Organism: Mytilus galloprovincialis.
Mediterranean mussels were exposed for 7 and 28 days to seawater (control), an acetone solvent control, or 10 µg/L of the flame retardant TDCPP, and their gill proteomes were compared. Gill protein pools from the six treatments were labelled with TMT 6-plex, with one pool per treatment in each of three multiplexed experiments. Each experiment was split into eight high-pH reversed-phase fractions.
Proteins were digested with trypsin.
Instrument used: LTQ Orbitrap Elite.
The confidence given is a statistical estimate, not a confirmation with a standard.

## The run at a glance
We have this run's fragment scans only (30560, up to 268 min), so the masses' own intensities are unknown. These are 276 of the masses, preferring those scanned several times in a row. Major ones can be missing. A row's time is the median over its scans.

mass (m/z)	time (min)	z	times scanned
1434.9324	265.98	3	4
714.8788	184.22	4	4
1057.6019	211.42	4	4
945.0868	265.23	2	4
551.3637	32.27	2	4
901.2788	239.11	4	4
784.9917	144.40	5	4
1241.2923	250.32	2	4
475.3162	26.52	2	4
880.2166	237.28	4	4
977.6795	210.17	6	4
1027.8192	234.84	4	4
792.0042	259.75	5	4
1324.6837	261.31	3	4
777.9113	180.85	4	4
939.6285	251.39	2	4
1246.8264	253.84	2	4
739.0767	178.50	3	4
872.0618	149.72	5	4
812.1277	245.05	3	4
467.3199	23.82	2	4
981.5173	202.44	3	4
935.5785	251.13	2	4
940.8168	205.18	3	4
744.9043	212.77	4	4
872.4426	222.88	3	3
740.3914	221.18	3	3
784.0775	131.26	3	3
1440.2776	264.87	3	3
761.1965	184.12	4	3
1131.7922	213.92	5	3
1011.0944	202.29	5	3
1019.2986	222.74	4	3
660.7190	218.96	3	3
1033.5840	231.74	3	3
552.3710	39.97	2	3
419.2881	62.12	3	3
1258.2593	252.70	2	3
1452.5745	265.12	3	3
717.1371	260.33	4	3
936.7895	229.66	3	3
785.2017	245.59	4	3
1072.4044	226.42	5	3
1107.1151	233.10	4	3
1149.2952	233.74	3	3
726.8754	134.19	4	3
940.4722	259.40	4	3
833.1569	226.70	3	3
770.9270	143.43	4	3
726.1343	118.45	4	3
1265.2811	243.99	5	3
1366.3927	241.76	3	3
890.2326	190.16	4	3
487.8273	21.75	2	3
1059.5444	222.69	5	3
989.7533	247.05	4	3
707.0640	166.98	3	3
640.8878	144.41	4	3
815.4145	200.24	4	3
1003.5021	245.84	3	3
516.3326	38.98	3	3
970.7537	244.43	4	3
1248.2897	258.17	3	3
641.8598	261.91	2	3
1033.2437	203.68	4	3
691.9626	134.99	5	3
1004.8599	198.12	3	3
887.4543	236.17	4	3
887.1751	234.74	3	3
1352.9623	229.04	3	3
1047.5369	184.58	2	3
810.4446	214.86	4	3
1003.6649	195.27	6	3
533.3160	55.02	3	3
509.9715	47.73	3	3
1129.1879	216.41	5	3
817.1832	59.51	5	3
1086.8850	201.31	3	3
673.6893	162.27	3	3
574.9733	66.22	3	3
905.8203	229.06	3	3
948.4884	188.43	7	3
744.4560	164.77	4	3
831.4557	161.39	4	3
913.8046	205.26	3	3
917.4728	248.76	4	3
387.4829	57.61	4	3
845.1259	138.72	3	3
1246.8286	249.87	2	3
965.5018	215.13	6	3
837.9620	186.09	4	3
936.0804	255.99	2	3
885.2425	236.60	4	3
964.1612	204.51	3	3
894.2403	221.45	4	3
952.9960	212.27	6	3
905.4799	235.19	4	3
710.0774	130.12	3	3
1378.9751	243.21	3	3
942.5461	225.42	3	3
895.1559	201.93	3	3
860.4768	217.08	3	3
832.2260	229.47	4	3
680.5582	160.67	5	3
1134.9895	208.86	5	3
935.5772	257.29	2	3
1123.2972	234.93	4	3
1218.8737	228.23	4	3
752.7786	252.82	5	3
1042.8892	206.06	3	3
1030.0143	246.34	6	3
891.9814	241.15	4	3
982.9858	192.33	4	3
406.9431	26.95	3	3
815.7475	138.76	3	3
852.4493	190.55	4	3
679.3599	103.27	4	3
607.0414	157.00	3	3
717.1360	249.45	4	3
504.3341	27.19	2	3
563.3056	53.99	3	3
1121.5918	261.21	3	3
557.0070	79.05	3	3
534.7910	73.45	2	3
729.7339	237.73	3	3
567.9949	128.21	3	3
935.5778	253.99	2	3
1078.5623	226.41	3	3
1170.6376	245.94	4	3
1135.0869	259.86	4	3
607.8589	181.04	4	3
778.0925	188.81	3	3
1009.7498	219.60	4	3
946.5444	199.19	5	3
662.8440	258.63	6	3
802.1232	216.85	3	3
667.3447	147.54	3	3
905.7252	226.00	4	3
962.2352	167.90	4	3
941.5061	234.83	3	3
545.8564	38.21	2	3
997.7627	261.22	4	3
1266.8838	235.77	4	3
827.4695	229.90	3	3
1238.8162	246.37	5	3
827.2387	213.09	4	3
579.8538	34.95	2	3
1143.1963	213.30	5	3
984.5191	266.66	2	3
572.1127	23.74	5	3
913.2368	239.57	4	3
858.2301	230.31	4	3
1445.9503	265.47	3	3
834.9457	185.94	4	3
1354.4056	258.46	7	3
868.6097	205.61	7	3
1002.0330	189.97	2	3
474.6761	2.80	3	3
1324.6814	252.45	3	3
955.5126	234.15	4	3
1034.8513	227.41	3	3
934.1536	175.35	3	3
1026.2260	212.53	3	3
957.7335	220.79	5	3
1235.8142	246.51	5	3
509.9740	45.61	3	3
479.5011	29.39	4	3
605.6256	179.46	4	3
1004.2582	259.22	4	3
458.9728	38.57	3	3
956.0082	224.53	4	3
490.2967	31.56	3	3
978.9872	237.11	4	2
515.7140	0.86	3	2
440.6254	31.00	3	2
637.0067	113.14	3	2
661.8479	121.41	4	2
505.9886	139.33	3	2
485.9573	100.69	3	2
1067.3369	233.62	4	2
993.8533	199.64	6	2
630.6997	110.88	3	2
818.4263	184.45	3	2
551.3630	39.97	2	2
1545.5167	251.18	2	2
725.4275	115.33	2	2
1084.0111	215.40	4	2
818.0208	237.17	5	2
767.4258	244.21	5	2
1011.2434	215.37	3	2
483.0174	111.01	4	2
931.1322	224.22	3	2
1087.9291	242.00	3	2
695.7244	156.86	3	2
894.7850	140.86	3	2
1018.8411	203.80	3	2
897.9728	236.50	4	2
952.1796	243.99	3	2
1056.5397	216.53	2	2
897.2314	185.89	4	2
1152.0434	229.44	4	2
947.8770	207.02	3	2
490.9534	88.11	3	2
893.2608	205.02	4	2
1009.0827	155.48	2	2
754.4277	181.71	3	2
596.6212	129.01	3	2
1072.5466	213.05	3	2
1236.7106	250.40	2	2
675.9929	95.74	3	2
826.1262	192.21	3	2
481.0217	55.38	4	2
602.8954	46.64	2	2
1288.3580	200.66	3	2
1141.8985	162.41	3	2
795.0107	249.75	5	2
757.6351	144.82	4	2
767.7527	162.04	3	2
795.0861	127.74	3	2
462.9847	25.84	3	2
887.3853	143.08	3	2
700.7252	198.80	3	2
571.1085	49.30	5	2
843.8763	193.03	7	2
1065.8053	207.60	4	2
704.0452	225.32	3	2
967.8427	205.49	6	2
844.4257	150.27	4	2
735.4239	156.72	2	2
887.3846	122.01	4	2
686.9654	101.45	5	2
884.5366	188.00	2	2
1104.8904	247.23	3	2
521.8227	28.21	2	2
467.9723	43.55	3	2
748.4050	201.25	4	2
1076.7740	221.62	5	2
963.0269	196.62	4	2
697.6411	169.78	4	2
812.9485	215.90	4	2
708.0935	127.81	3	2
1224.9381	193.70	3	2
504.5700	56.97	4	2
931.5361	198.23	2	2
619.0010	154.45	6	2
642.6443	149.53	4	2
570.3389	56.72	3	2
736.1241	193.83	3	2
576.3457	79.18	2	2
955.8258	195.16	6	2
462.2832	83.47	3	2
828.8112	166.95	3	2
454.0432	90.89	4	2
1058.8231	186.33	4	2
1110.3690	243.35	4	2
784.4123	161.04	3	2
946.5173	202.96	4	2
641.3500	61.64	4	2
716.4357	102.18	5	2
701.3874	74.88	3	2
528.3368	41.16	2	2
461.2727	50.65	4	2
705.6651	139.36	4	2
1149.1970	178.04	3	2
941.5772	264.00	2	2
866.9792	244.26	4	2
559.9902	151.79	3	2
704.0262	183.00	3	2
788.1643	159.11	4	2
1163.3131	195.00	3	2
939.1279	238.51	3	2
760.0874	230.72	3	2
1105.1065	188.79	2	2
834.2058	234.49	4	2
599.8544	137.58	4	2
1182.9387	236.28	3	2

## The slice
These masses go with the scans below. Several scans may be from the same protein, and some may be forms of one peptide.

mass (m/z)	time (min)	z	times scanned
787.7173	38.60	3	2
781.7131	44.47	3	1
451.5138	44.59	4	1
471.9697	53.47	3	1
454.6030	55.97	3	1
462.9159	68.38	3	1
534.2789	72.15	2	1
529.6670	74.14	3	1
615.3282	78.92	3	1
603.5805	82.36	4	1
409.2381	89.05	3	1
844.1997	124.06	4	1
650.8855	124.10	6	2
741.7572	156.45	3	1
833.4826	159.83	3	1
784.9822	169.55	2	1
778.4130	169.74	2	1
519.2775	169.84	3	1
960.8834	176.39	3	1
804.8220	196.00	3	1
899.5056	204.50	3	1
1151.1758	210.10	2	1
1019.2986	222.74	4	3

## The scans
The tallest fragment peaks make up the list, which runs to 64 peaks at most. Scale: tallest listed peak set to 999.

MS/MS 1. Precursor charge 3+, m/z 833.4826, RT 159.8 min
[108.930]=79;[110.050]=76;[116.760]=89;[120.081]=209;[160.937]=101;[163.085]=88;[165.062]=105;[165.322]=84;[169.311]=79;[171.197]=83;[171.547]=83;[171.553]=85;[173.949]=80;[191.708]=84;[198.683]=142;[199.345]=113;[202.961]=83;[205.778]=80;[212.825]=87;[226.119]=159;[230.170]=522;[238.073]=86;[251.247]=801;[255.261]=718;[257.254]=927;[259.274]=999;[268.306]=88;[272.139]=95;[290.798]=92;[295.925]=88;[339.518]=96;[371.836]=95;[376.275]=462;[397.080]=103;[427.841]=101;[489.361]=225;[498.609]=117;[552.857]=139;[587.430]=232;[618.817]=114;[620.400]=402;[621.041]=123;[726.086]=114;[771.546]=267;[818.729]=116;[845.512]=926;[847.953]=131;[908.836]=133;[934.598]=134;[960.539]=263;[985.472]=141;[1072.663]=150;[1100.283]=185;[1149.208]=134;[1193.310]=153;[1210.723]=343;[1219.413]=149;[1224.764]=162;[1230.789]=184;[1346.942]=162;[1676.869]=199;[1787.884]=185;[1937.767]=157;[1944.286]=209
First choice: (tmt)-K(tmt)IAYFEQSIDPQMLK(tmt), probability 0.98
Explained peaks:
120.081 imm F
230.170 intact tag
376.275 y1
489.361 y2
587.430 b1
620.400 y3
771.546 b3
845.512 y5
960.539 y6
1210.723 b6

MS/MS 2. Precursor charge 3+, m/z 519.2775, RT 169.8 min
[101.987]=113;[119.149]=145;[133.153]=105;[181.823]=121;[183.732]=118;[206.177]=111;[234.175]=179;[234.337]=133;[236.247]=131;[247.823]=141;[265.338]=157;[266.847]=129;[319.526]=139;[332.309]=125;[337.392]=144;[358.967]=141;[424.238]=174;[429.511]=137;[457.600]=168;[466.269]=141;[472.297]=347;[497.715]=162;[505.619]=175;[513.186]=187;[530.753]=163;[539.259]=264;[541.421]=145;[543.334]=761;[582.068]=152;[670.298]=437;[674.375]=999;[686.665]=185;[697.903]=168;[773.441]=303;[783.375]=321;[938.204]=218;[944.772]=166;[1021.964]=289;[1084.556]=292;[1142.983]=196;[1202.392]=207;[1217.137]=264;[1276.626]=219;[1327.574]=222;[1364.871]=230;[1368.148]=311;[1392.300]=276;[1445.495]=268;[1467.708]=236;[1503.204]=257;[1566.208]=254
First choice: (tmt)-ELAMVLMSYNR, probability 0.99
Explained peaks:
472.297 b2
539.259 y4
543.334 b3
670.298 y5
674.375 b4
773.441 b5
783.375 y6

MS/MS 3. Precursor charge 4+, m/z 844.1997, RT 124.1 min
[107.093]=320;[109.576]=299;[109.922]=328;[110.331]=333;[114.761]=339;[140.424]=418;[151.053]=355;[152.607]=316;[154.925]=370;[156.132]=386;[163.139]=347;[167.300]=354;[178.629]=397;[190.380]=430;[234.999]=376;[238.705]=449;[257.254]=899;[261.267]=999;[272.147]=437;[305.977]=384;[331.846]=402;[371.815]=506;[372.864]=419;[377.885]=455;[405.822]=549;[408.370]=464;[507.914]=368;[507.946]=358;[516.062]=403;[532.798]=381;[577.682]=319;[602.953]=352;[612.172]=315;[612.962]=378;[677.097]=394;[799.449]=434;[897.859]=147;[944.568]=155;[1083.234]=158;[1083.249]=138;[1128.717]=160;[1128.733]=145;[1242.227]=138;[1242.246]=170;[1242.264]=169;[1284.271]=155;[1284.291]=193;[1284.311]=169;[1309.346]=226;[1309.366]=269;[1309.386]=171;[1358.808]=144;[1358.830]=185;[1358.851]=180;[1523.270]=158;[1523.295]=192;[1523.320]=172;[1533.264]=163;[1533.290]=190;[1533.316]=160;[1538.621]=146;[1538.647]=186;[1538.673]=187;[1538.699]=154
First choice: no peptide assigned

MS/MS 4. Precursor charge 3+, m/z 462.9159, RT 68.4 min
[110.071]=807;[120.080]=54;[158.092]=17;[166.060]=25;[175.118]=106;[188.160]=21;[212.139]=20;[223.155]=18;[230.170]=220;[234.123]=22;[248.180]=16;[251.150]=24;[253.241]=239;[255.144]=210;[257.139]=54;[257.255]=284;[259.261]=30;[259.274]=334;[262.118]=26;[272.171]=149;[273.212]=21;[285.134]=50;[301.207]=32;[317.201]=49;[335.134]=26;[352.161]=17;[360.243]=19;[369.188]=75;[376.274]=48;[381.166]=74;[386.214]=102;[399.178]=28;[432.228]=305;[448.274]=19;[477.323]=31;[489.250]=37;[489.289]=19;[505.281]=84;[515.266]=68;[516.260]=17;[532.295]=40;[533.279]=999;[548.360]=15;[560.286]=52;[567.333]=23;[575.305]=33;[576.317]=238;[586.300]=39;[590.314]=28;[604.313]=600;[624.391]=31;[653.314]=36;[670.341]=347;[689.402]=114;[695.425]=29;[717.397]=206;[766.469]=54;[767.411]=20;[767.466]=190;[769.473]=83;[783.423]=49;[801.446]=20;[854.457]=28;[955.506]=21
First choice: (tmt)-SDTALHFNPR, probability 0.99
Explained peaks:
110.071 imm H
120.080 imm F
158.092 y1-17
175.118 y1
223.155 LH-28 internal
230.170 intact tag
234.123 FN-28 internal
251.150 LH internal
255.144 y2-17
257.139 HF-28 internal
262.118 FN internal
272.171 y2
285.134 HF internal
317.201 b1
369.188 y3-17
386.214 y3
399.178 HFN internal
432.228 b2
505.281 a3
515.266 b3-18
516.260 y4-17
533.279 b3
576.317 a4
586.300 b4-18
604.313 b4
653.314 y5-17
670.341 y5
689.402 a5
717.397 b5
783.423 y6
854.457 b6
955.506 y8

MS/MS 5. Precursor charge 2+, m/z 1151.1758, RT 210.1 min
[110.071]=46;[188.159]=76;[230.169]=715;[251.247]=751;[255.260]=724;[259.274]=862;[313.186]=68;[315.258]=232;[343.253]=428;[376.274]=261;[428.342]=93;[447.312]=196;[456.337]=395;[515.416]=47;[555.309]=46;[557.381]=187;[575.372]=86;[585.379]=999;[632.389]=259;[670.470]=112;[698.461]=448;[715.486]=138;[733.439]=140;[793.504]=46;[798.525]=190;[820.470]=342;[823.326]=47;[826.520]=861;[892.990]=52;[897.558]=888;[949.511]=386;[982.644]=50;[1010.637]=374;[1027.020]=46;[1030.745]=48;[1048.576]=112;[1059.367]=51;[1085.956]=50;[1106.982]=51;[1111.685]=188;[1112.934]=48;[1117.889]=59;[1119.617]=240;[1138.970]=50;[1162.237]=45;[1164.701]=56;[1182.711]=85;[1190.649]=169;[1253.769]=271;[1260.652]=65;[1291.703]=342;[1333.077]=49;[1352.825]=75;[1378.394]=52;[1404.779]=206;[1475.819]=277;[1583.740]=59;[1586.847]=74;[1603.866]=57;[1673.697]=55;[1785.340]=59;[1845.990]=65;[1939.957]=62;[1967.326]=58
First choice: (tmt)-LLELQAITAAVESTGQAK(tmt), probability 0.99
Explained peaks:
230.169 intact tag
313.186 LQA internal
315.258 a1
343.253 b1
376.274 y1
428.342 a2
447.312 y2
456.337 b2
557.381 a3
575.372 y3
585.379 b3
632.389 y4
670.470 a4
698.461 b4
733.439 y5
798.525 a5
820.470 y6
826.520 b5
897.558 b6
949.511 y7
982.644 a7
1010.637 b7
1048.576 y8
1111.685 b8
1119.617 y9
1164.701 b9-18
1182.711 b9
1190.649 y10
1253.769 b10
1291.703 y11
1352.825 b11
1404.779 y12
1475.819 y13
1586.847 y14-17
1603.866 y14
1845.990 y16

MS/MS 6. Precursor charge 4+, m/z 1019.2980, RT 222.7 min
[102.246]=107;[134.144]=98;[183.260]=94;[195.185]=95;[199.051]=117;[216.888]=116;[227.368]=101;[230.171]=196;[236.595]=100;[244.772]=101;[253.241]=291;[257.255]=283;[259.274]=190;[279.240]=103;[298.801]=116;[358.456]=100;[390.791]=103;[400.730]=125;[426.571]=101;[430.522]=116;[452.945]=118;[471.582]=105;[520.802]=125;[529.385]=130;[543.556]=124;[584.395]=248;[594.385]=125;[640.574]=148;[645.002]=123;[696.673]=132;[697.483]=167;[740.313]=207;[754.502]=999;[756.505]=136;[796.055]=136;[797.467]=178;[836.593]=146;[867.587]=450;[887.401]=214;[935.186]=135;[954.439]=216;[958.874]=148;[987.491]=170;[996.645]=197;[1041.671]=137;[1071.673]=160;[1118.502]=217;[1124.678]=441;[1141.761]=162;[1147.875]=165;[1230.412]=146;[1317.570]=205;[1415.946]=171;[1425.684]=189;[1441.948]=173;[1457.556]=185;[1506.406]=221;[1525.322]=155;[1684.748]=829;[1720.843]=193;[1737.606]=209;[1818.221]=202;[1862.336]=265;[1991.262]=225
First choice: (tmt)-QILLGIQELLNEPNIK(tmt)DPAQAEAYTIYC(cam)QNR, probability 0.90
Explained peaks:
230.171 intact tag
584.395 b3
697.483 b4
740.313 y5
754.502 b5
797.467 PNIK(tmt)D internal
867.587 b6
954.439 y7
1124.678 b8
1317.570 y10
1684.748 y14

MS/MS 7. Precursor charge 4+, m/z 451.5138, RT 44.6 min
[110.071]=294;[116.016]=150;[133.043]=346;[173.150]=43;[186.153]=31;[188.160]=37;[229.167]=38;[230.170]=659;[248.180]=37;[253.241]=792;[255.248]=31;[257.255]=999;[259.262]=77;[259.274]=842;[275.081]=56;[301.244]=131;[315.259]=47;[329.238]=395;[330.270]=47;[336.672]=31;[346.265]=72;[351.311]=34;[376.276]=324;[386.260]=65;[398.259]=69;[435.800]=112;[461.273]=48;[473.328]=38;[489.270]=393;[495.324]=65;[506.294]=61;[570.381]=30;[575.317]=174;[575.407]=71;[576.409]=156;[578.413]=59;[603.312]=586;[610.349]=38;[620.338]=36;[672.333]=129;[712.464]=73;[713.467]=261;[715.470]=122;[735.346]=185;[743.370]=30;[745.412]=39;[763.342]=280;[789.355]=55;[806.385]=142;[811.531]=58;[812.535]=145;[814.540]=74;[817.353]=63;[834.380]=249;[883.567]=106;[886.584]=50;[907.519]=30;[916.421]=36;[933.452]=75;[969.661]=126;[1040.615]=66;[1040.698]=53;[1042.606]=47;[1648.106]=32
First choice: (tmt)-VC(cam)NC(cam)AVHK(tmt)K(tmt), probability 0.99
Explained peaks:
110.071 imm H
133.043 imm C(cam)
230.170 intact tag
301.244 a1
329.238 b1
376.276 y1
435.800 y3^2+
461.273 a2
489.270 b2
575.317 a3
603.312 b3
735.346 a4
763.342 b4
806.385 a5
817.353 b5-17
834.380 b5
916.421 b6-17
933.452 b6
969.661 y4
1040.698 y5

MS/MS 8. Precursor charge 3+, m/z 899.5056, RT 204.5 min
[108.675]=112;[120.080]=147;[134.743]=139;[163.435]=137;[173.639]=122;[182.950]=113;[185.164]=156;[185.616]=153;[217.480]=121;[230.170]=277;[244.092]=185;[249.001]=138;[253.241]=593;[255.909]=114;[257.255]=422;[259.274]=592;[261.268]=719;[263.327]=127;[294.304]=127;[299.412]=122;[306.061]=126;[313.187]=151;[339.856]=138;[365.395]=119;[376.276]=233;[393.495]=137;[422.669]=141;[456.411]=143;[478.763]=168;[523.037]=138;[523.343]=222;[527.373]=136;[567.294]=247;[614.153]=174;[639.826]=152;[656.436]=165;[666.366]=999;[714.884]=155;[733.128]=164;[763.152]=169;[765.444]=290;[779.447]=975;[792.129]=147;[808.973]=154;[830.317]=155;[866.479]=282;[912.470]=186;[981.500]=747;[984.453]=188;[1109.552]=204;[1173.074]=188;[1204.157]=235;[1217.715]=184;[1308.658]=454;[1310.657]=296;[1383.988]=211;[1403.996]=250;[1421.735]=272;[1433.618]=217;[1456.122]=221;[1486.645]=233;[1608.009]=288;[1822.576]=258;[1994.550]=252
First choice: (tmt)-SSYVLSDQQAIVLQAVNQFK(tmt), probability 0.99
Explained peaks:
120.080 imm F
230.170 intact tag
313.187 QAI internal
376.276 y1
523.343 y2
567.294 b3
666.366 b4
765.444 y4
779.447 b5
866.479 b6
981.500 b7
1109.552 b8
1308.658 b10
1421.735 b11

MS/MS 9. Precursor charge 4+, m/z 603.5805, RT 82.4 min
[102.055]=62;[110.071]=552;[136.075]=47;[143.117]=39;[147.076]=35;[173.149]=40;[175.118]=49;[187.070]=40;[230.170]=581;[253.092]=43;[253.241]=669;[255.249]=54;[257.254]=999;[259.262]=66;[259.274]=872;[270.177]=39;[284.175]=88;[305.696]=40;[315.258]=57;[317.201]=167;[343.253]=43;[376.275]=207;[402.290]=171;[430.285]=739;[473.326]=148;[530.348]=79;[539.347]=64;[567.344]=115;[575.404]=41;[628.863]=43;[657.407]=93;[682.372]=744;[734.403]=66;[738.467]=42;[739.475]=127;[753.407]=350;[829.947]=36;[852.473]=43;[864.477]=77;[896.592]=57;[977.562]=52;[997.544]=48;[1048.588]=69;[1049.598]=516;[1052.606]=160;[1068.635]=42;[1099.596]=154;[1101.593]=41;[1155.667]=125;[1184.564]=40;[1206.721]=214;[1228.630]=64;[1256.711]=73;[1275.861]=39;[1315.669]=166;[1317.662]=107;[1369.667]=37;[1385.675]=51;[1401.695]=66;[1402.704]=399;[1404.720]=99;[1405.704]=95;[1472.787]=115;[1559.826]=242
First choice: (tmt)-SLHDAVSSETSGDYK(tmt)K(tmt), probability 0.99
Explained peaks:
102.055 imm E
110.071 imm H
136.075 imm Y
230.170 intact tag
284.175 b3^2+
317.201 b1
376.275 y1
402.290 a2
430.285 b2
539.347 a3
567.344 b3
628.863 y7^2+
682.372 b4
753.407 b5
829.947 y11^2+
852.473 b6
896.592 y3
1068.635 y5
1155.667 y6
1256.711 y7
1472.787 y9
1559.826 y10

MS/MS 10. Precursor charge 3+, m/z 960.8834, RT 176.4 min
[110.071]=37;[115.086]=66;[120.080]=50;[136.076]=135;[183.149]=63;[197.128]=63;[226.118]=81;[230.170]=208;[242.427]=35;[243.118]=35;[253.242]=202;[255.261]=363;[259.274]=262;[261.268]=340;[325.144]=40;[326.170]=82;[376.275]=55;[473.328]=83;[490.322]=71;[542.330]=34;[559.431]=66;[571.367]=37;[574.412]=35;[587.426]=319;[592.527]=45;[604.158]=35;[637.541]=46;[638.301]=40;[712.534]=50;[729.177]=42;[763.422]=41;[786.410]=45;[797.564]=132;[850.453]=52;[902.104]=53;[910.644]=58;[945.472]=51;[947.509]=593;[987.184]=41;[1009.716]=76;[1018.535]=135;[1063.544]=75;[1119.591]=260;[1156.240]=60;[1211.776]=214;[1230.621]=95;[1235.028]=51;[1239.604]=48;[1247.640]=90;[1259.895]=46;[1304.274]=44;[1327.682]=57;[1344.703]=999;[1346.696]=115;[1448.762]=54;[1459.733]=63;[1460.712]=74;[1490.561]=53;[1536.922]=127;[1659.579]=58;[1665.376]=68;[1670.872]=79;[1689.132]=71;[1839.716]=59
First choice: (tmt)-K(tmt)PIIVSDPLDPQTAPVIYNWR, probability 0.99
Explained peaks:
136.076 imm Y
197.128 PV internal
226.118 PQ internal
230.170 intact tag
326.170 DPL internal
559.431 a1
587.426 b1
638.301 y4
797.564 b3
850.453 y6
910.644 b4
947.509 y7
1009.716 b5
1018.535 y8
1119.591 y9
1211.776 b7
1230.621 y10-17
1247.640 y10
1327.682 y11-17
1344.703 y11
1459.733 y12
1536.922 b10

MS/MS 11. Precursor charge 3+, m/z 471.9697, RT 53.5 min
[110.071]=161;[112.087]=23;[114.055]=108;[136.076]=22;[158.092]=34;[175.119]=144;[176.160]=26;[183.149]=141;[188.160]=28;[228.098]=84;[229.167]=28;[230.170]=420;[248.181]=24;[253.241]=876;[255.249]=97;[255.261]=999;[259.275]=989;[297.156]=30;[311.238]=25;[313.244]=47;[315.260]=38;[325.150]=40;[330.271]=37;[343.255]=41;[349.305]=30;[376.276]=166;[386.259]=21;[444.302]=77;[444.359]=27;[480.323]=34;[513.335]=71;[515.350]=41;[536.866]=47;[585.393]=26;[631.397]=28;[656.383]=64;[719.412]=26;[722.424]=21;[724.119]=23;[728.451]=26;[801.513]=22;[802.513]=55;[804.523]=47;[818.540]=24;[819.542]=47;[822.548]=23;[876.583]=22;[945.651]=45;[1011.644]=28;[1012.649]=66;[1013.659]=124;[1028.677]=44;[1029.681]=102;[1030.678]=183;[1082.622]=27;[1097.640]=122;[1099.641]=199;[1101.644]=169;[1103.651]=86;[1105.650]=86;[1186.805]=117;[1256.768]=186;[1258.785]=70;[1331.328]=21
First choice: (ac)-ANPISK(tmt)K(tmt)R, probability 0.30 / something else, probability 0.70
Explained peaks:
112.087 imm R-17
114.055 b1
158.092 y1-17
175.119 y1
228.098 b2
230.170 intact tag
297.156 a3
325.150 b3
480.323 y4-17^2+
515.350 y2-17
536.866 y5-17^2+
585.393 y6-17^2+
1186.805 y6

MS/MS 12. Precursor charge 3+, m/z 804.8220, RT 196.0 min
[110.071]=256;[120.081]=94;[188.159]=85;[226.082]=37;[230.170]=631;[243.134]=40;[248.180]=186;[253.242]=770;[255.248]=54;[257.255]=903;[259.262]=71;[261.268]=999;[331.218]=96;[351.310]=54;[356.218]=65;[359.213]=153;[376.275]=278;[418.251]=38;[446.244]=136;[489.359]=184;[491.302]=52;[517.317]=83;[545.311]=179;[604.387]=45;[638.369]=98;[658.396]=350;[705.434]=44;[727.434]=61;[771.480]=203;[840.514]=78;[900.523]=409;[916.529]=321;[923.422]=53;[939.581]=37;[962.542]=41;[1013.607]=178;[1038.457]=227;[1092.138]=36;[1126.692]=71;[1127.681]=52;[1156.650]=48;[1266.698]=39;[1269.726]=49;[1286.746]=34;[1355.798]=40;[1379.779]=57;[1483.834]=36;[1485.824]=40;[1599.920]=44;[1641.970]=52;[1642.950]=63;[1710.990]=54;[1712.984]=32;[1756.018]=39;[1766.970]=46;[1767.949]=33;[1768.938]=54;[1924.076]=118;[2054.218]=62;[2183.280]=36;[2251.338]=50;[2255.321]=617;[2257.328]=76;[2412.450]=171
First choice: (tmt)-ESVLIEILLTRPNTDIK(tmt), probability 0.99
Explained peaks:
230.170 intact tag
331.218 a1
356.218 LIE internal
359.213 b1
376.275 y1
418.251 a2
446.244 b2
489.359 y2
517.317 a3
545.311 b3
604.387 y3
658.396 b4
705.434 y4
771.480 b5
900.523 b6
916.529 y6
962.542 b15^2+
1013.607 b7
1126.692 b8
1156.650 y8-17
1269.726 y9-17
1641.970 y12
1924.076 b15
2412.450 prec

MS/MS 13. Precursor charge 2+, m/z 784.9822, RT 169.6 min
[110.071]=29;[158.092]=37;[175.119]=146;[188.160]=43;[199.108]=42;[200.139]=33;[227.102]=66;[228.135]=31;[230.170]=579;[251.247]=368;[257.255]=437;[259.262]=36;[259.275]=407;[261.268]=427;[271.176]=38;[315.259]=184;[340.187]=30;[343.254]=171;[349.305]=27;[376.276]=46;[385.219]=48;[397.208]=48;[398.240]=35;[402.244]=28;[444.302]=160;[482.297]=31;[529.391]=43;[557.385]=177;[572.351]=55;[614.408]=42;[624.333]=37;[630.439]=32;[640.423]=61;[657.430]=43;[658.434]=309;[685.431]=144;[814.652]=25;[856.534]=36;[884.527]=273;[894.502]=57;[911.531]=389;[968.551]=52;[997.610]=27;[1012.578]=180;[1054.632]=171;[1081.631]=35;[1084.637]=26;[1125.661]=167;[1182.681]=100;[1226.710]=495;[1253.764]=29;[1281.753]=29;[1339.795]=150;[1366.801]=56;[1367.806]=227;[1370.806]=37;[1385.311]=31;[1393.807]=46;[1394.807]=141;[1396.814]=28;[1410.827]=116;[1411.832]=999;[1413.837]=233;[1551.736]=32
First choice: (tmt)-ITLTPEIGLNLR, probability 0.99
Explained peaks:
158.092 y1-17
175.119 y1
230.170 intact tag
271.176 y2-17
315.259 a1
340.187 PEI internal
343.254 b1
385.219 y3-17
397.208 PEIG internal
398.240 IGLN internal
402.244 y3
444.302 b2
529.391 a3
557.385 b3
572.351 y5
624.333 PEIGLN internal
630.439 a4
640.423 b4-18
658.434 b4
685.431 y6
856.534 a6
884.527 b6
894.502 y8-17
911.531 y8
997.610 b7
1012.578 y9
1054.632 b8
1125.661 y10
1226.710 y11
1253.764 a10
1281.753 b10

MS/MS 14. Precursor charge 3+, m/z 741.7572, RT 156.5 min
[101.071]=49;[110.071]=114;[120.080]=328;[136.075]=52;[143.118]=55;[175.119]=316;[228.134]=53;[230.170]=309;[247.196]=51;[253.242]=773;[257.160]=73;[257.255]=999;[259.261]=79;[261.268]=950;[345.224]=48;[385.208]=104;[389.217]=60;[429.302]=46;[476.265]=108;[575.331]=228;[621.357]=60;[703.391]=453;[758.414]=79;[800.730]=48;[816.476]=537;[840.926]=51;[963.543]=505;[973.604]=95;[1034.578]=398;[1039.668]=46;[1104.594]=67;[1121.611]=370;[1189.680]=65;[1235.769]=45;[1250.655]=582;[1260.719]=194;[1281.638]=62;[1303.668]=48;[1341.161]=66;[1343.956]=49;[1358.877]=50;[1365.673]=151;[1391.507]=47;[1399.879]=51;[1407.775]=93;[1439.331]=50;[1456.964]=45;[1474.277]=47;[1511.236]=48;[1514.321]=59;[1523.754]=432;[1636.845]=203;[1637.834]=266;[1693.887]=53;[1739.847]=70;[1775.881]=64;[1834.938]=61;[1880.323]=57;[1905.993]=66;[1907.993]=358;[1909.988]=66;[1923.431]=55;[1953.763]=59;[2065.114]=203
First choice: (tmt)-K(tmt)IGTDESAFLQVMAVR, probability 0.99
Explained peaks:
101.071 imm Q
120.080 imm F
175.119 y1
228.134 QV internal
230.170 intact tag
257.160 y2-17
345.224 y3
389.217 FLQ internal
476.265 y4
575.331 y5
703.391 y6
816.476 y7
963.543 y8
973.604 b5
1034.578 y9
1104.594 y10-17
1121.611 y10
1189.680 b7
1250.655 y11
1260.719 b8
1365.673 y12
1407.775 b9
1523.754 y14
1636.845 y15

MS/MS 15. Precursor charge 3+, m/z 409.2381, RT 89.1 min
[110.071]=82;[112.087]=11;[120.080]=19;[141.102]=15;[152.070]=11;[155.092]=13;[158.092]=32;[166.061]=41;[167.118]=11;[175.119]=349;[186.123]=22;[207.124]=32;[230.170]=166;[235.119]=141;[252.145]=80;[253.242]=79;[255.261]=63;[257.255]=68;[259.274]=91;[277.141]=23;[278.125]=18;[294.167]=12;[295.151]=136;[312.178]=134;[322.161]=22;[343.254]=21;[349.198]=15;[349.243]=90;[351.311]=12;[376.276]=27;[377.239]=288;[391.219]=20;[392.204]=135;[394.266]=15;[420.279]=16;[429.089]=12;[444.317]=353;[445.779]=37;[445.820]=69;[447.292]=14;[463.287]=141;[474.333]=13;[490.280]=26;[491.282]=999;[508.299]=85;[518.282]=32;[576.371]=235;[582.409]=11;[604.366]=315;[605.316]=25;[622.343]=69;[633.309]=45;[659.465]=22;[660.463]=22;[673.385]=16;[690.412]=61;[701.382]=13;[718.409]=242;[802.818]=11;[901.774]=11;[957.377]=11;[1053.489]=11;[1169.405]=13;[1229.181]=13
First choice: (tmt)-FNINVPHR, probability 0.99
Explained peaks:
110.071 imm H
112.087 imm R-17
120.080 imm F
158.092 y1-17
175.119 y1
207.124 PH-28 internal
230.170 intact tag
235.119 PH internal
294.167 y2-18
295.151 y2-17
312.178 y2
349.243 a1
377.239 b1
391.219 y3-18
392.204 y3-17
463.287 a2
491.282 b2
508.299 y4
576.371 a3
604.366 b3
605.316 y5-17
622.343 y5
690.412 a4
701.382 b4-17
718.409 b4

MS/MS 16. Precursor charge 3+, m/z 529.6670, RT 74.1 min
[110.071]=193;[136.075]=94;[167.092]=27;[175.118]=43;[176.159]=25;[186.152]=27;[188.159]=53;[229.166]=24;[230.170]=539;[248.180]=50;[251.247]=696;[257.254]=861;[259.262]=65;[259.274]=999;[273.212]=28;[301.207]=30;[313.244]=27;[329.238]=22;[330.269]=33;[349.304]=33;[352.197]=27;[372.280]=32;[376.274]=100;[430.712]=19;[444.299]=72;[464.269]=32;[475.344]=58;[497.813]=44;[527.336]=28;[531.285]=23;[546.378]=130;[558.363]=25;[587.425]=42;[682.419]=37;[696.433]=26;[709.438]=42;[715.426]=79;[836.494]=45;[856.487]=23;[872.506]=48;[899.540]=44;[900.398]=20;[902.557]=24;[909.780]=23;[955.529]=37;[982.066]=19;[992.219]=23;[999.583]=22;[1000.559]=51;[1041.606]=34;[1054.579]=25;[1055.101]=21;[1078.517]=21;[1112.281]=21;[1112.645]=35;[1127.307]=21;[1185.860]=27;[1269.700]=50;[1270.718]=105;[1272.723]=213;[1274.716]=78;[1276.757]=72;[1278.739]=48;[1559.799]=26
First choice: (tmt)-K(tmt)QYYAVK(tmt), probability 0.90
Explained peaks:
136.075 imm Y
230.170 intact tag
376.274 y1
475.344 y2
546.378 y3
587.425 b1
709.438 y4
872.506 y5
1000.559 y6
1041.606 b4
1112.645 b5

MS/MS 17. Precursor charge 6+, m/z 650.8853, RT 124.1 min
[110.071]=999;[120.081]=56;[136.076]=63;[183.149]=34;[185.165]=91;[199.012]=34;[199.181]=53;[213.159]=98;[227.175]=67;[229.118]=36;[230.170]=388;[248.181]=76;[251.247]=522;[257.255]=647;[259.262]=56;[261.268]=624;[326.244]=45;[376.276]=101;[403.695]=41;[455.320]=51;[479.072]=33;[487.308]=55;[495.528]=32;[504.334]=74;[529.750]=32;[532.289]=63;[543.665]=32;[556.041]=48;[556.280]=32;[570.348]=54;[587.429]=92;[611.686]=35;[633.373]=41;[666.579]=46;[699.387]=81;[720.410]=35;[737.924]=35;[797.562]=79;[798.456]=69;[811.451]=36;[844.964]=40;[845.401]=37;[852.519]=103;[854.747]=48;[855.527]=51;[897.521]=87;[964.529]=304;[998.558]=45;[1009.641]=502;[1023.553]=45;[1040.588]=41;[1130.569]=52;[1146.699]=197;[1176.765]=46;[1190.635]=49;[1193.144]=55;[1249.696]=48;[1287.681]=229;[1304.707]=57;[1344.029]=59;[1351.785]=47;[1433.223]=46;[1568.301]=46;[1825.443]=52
First choice: (tmt)-K(tmt)PLPDHVIIVEPK(tmt)DEVVPSRPFSEQK(tmt), probability 0.90
Explained peaks:
110.071 imm H
120.081 imm F
230.170 intact tag
326.244 VII internal
376.276 y1
487.308 y2-17
504.334 y2
587.429 b1
633.373 y3
699.387 EPK(tmt)D internal
720.410 y4
797.562 b3
798.456 PK(tmt)DEV internal
897.521 PK(tmt)DEVV internal
964.529 y6
1009.641 b5
1146.699 b6
1190.635 y8-17
1287.681 y9-17
1304.707 y9

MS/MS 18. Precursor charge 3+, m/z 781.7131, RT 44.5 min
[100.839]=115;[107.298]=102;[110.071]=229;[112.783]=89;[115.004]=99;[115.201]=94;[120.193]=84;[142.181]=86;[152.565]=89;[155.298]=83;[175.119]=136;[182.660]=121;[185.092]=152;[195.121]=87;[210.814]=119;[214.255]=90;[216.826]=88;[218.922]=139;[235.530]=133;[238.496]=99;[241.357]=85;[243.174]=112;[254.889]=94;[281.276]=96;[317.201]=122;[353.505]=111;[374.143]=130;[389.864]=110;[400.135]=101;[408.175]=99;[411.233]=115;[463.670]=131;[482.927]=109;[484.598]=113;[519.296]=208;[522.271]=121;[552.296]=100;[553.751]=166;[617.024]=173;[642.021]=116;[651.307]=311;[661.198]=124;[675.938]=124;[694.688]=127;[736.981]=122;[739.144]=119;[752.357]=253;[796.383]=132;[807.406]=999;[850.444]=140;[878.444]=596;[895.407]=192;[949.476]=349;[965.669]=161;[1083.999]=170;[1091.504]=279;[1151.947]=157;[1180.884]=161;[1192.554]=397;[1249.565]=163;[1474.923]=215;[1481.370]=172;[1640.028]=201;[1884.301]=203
First choice: (tmt)-STTSSGGAATTTTTHTT(-h2o)YETR, probability 0.40 / (tmt)-STTSSGGAATTTTTHTTYET(-h2o)R, probability 0.40 / something else, probability 0.20
Explained peaks (top candidate):
110.071 imm H
175.119 y1
317.201 b1
519.296 b3
651.307 y5
752.357 y6
796.383 b15^2+
807.406 b7
850.444 a8
878.444 b8
949.476 b9
1091.504 y9
1192.554 y10

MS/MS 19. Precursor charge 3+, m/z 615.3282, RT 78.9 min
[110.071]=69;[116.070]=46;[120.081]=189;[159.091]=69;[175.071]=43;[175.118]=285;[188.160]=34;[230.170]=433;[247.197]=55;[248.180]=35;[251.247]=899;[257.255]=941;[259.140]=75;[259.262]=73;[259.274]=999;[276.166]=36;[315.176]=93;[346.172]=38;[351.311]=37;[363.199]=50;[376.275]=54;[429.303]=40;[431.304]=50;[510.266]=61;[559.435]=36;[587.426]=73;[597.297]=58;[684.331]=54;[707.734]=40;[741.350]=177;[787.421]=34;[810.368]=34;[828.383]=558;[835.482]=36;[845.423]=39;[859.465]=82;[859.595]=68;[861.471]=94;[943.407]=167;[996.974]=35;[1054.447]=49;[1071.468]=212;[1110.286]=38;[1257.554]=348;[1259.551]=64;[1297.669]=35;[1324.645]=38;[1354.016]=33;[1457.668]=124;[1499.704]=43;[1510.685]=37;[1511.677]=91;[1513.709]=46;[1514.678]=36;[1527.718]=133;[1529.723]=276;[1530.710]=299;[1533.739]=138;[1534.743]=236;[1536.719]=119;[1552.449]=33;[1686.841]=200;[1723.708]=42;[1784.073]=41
First choice: (tmt)-K(tmt)WQDSGSSFSTR, probability 0.99
Explained peaks:
120.081 imm F
159.091 imm W
175.118 y1
230.170 intact tag
259.140 y2-17
276.166 y2
346.172 y3-17
363.199 y3
510.266 y4
559.435 a1
587.426 b1
597.297 y5
684.331 y6
741.350 y7
810.368 y8-18
828.383 y8
943.407 y9
1054.447 y10-17
1071.468 y10
1257.554 y11

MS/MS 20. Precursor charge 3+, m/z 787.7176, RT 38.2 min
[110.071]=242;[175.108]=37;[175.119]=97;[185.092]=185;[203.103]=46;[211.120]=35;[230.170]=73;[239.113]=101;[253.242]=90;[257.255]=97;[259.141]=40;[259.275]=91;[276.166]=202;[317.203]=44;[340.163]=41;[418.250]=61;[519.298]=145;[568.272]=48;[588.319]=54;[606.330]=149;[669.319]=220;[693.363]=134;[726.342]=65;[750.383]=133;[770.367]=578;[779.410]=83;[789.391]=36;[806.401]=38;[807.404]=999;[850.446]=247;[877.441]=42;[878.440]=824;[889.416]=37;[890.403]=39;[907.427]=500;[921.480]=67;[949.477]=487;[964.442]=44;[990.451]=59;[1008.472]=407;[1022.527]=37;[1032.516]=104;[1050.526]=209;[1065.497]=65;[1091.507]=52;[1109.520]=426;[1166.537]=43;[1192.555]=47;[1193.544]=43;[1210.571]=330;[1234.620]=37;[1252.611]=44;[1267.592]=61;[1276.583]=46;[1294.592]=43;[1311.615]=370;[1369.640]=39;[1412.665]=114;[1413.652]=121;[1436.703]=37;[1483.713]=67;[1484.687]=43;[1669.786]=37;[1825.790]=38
First choice: (tmt)-STTSSGGAATTTTTHTTYETR, probability 0.99
Explained peaks:
110.071 imm H
175.108 TT-28 internal
175.119 y1
185.092 TT-18 internal
203.103 TT internal
211.120 TH-28 internal
230.170 intact tag
239.113 TH internal
259.141 y2-17
276.166 y2
317.203 b1
340.163 TTH internal
418.250 b2
519.298 b3
568.272 y4
588.319 b4-18
606.330 b4
669.319 y5
693.363 b5
750.383 b6
770.367 y6
779.410 a7
789.391 b7-18
807.404 b7
850.446 a8
878.440 b8
889.416 y7-18
890.403 y7-17
907.427 y7
921.480 a9
949.477 b9
1008.472 y8
1022.527 a10
1032.516 b10-18
1050.526 b10
1091.507 y9-18
1109.520 y9
1192.555 y10-18
1193.544 y10-17
1210.571 y10
1234.620 b12-18
1252.611 b12
1294.592 y11-17
1311.615 y11
1412.665 y12
1436.703 b14-18
1483.713 y13

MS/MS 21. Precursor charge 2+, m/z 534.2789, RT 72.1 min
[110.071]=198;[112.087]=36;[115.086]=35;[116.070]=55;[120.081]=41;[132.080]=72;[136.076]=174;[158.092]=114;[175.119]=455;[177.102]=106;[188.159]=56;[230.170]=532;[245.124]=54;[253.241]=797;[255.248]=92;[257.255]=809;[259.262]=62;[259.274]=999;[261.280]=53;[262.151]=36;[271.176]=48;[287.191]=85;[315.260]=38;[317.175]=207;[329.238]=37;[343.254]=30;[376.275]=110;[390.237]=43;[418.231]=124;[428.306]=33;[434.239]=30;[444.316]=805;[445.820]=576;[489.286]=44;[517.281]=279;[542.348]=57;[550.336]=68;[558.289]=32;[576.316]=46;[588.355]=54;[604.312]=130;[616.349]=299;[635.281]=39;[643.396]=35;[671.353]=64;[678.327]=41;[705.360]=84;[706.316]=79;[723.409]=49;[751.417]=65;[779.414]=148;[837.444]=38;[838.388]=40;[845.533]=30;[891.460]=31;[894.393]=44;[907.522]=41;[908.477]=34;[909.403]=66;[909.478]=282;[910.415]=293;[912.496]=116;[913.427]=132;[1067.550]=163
First choice: (tmt)-GMWTTSR, probability 0.90
Explained peaks:
112.087 imm R-17
158.092 y1-17
175.119 y1
230.170 intact tag
245.124 y2-17
262.151 y2
287.191 b1
390.237 a2
418.231 b2
576.316 a3
604.312 b3
705.360 b4
1067.550 prec

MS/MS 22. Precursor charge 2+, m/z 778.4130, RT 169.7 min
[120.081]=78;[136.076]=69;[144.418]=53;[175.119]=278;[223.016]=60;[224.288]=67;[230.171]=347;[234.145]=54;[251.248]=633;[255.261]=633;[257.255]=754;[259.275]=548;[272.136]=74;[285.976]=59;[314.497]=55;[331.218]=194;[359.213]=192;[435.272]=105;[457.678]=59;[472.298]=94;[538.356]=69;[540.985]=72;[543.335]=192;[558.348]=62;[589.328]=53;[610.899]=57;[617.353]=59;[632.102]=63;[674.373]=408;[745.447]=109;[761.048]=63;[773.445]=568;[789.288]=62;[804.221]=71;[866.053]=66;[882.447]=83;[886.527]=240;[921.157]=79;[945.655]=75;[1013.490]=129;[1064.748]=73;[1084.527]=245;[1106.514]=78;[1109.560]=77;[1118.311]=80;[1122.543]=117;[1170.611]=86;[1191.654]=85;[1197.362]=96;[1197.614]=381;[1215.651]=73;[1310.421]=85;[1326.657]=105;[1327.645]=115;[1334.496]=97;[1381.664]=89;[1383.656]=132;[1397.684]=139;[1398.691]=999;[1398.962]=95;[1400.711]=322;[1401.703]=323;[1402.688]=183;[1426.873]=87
The same neutral mass as scan 2, in a different charge state and at about the same time. The peaks in common include that scan's b2, b3, b4 and b5.
First choice: (tmt)-ELAMVLMSYNR, probability 0.99
Explained peaks:
136.076 imm Y
175.119 y1
230.171 intact tag
272.136 y2-17
331.218 a1
359.213 b1
472.298 b2
543.335 b3
674.373 b4
745.447 a5
773.445 b5
882.447 y7
886.527 b6
1013.490 y8
1084.527 y9
1197.614 y10

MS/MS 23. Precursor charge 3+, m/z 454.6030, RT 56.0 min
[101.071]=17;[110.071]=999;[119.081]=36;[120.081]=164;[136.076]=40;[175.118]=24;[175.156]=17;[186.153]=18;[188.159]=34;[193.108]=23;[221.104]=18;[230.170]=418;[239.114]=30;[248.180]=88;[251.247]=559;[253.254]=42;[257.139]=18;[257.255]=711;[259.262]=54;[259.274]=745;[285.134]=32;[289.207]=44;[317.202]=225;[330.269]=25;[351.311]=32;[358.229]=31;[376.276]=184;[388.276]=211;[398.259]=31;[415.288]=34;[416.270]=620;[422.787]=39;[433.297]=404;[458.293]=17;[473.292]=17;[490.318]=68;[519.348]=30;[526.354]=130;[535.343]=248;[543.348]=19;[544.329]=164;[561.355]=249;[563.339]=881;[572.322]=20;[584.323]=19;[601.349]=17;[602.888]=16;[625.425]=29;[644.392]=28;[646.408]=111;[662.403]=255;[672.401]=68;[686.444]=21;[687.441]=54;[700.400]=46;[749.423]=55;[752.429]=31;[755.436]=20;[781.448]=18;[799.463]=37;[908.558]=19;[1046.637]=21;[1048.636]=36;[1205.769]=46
First choice: (tmt)-SVFHTQGK(tmt), probability 0.99
Explained peaks:
101.071 imm Q
110.071 imm H
120.081 imm F
221.104 HT-18 internal
230.170 intact tag
239.114 HT internal
257.139 FH-28 internal
285.134 FH internal
289.207 a1
317.202 b1
376.276 y1
388.276 a2
398.259 b2-18
415.288 y2-18
416.270 b2
433.297 y2
535.343 a3
543.348 y3-18
544.329 y3-17
561.355 y3
563.339 b3
644.392 y4-18
662.403 y4
672.401 a4
700.400 b4
781.448 y5-18
799.463 y5

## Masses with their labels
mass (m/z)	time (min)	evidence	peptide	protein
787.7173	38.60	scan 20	(tmt)-STTSSGGAATTTTTHTTYETR	Speriolin C-terminal domain-containing protein (A0A8B6BFZ5)
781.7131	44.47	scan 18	(tmt)-STTSSGGAATTTTTHTT(-h2o)YETR (site uncertain)	Speriolin C-terminal domain-containing protein (A0A8B6BFZ5)
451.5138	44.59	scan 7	(tmt)-VC(cam)NC(cam)AVHK(tmt)K(tmt)	protein kinase C (A0A8B6HM84)
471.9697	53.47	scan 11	(ac)-ANPISK(tmt)K(tmt)R (only a guess)	40S ribosomal protein S3 (A0A8B6DCE2), if the peptide is right
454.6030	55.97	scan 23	(tmt)-SVFHTQGK(tmt)	Calpain-5 (A0A8B6C5I5)
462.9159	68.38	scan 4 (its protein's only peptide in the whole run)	(tmt)-SDTALHFNPR	Galectin (A0A0C5PIW4) (rests on one peptide)
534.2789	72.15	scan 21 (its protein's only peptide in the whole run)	(tmt)-GMWTTSR	Uncharacterized protein (A0A8B6E8L3) (rests on one peptide)
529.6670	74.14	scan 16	(tmt)-K(tmt)QYYAVK(tmt)	protein kinase C (A0A8B6HM84)
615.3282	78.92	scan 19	(tmt)-K(tmt)WQDSGSSFSTR	Speriolin C-terminal domain-containing protein (A0A8B6BFZ5)
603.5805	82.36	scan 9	(tmt)-SLHDAVSSETSGDYK(tmt)K(tmt)	Annexin (A0A8B6HKX6)
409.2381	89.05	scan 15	(tmt)-FNINVPHR	protein kinase C (A0A8B6HM84)
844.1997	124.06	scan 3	unassigned	-
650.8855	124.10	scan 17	(tmt)-K(tmt)PLPDHVIIVEPK(tmt)DEVVPSRPFSEQK(tmt)	40S ribosomal protein S3 (A0A8B6DCE2)
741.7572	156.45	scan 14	(tmt)-K(tmt)IGTDESAFLQVMAVR	Annexin (A0A8B6HKX6)
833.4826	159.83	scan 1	(tmt)-K(tmt)IAYFEQSIDPQMLK(tmt)	Major vault protein (A0A8B6H5L2)
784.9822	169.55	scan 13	(tmt)-ITLTPEIGLNLR	Major vault protein (A0A8B6H5L2)
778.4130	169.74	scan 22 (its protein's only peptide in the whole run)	(tmt)-ELAMVLMSYNR	EF-hand domain-containing protein (A0A8B6GEP1) (rests on one peptide)
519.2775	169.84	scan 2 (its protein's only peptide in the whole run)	(tmt)-ELAMVLMSYNR	EF-hand domain-containing protein (A0A8B6GEP1) (rests on one peptide)
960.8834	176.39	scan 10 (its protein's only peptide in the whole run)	(tmt)-K(tmt)PIIVSDPLDPQTAPVIYNWR	PLAC domain-containing protein (A0A8B6BF67) (rests on one peptide)
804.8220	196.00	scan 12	(tmt)-ESVLIEILLTRPNTDIK(tmt)	Annexin (A0A8B6HKX6)
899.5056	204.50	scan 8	(tmt)-SSYVLSDQQAIVLQAVNQFK(tmt)	Major vault protein (A0A8B6H5L2)
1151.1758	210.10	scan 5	(tmt)-LLELQAITAAVESTGQAK(tmt)	Major vault protein (A0A8B6H5L2)
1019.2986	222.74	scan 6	(tmt)-QILLGIQELLNEPNIK(tmt)DPAQAEAYTIYC(cam)QNR	Ubiquitin-conjugating enzyme E2 I (A0A8B6GQJ3)

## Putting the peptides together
- Scans 1, 5, 8 and 13: 4 peptides of Major vault protein (MGAL_10B015705, A0A8B6H5L2). These scans cover residues 54-65, 158-177, 276-290 and 535-552 of its 684 residues.
- Scans 7, 15 and 16: 3 peptides of protein kinase C (MGAL_10B011140, A0A8B6HM84). These scans cover residues 26-34, 60-67 and 240-246 of its 315 residues.
- Scans 9, 12 and 14: 3 peptides of Annexin (MGAL_10B036315, A0A8B6HKX6). These scans cover residues 8-24, 101-116 and 210-225 of its 233 residues.
- Scans 18, 19 and 20: 2 peptides of Speriolin C-terminal domain-containing protein (MGAL_10B009954, A0A8B6BFZ5). These scans cover residues 805-837 of its 840 residues.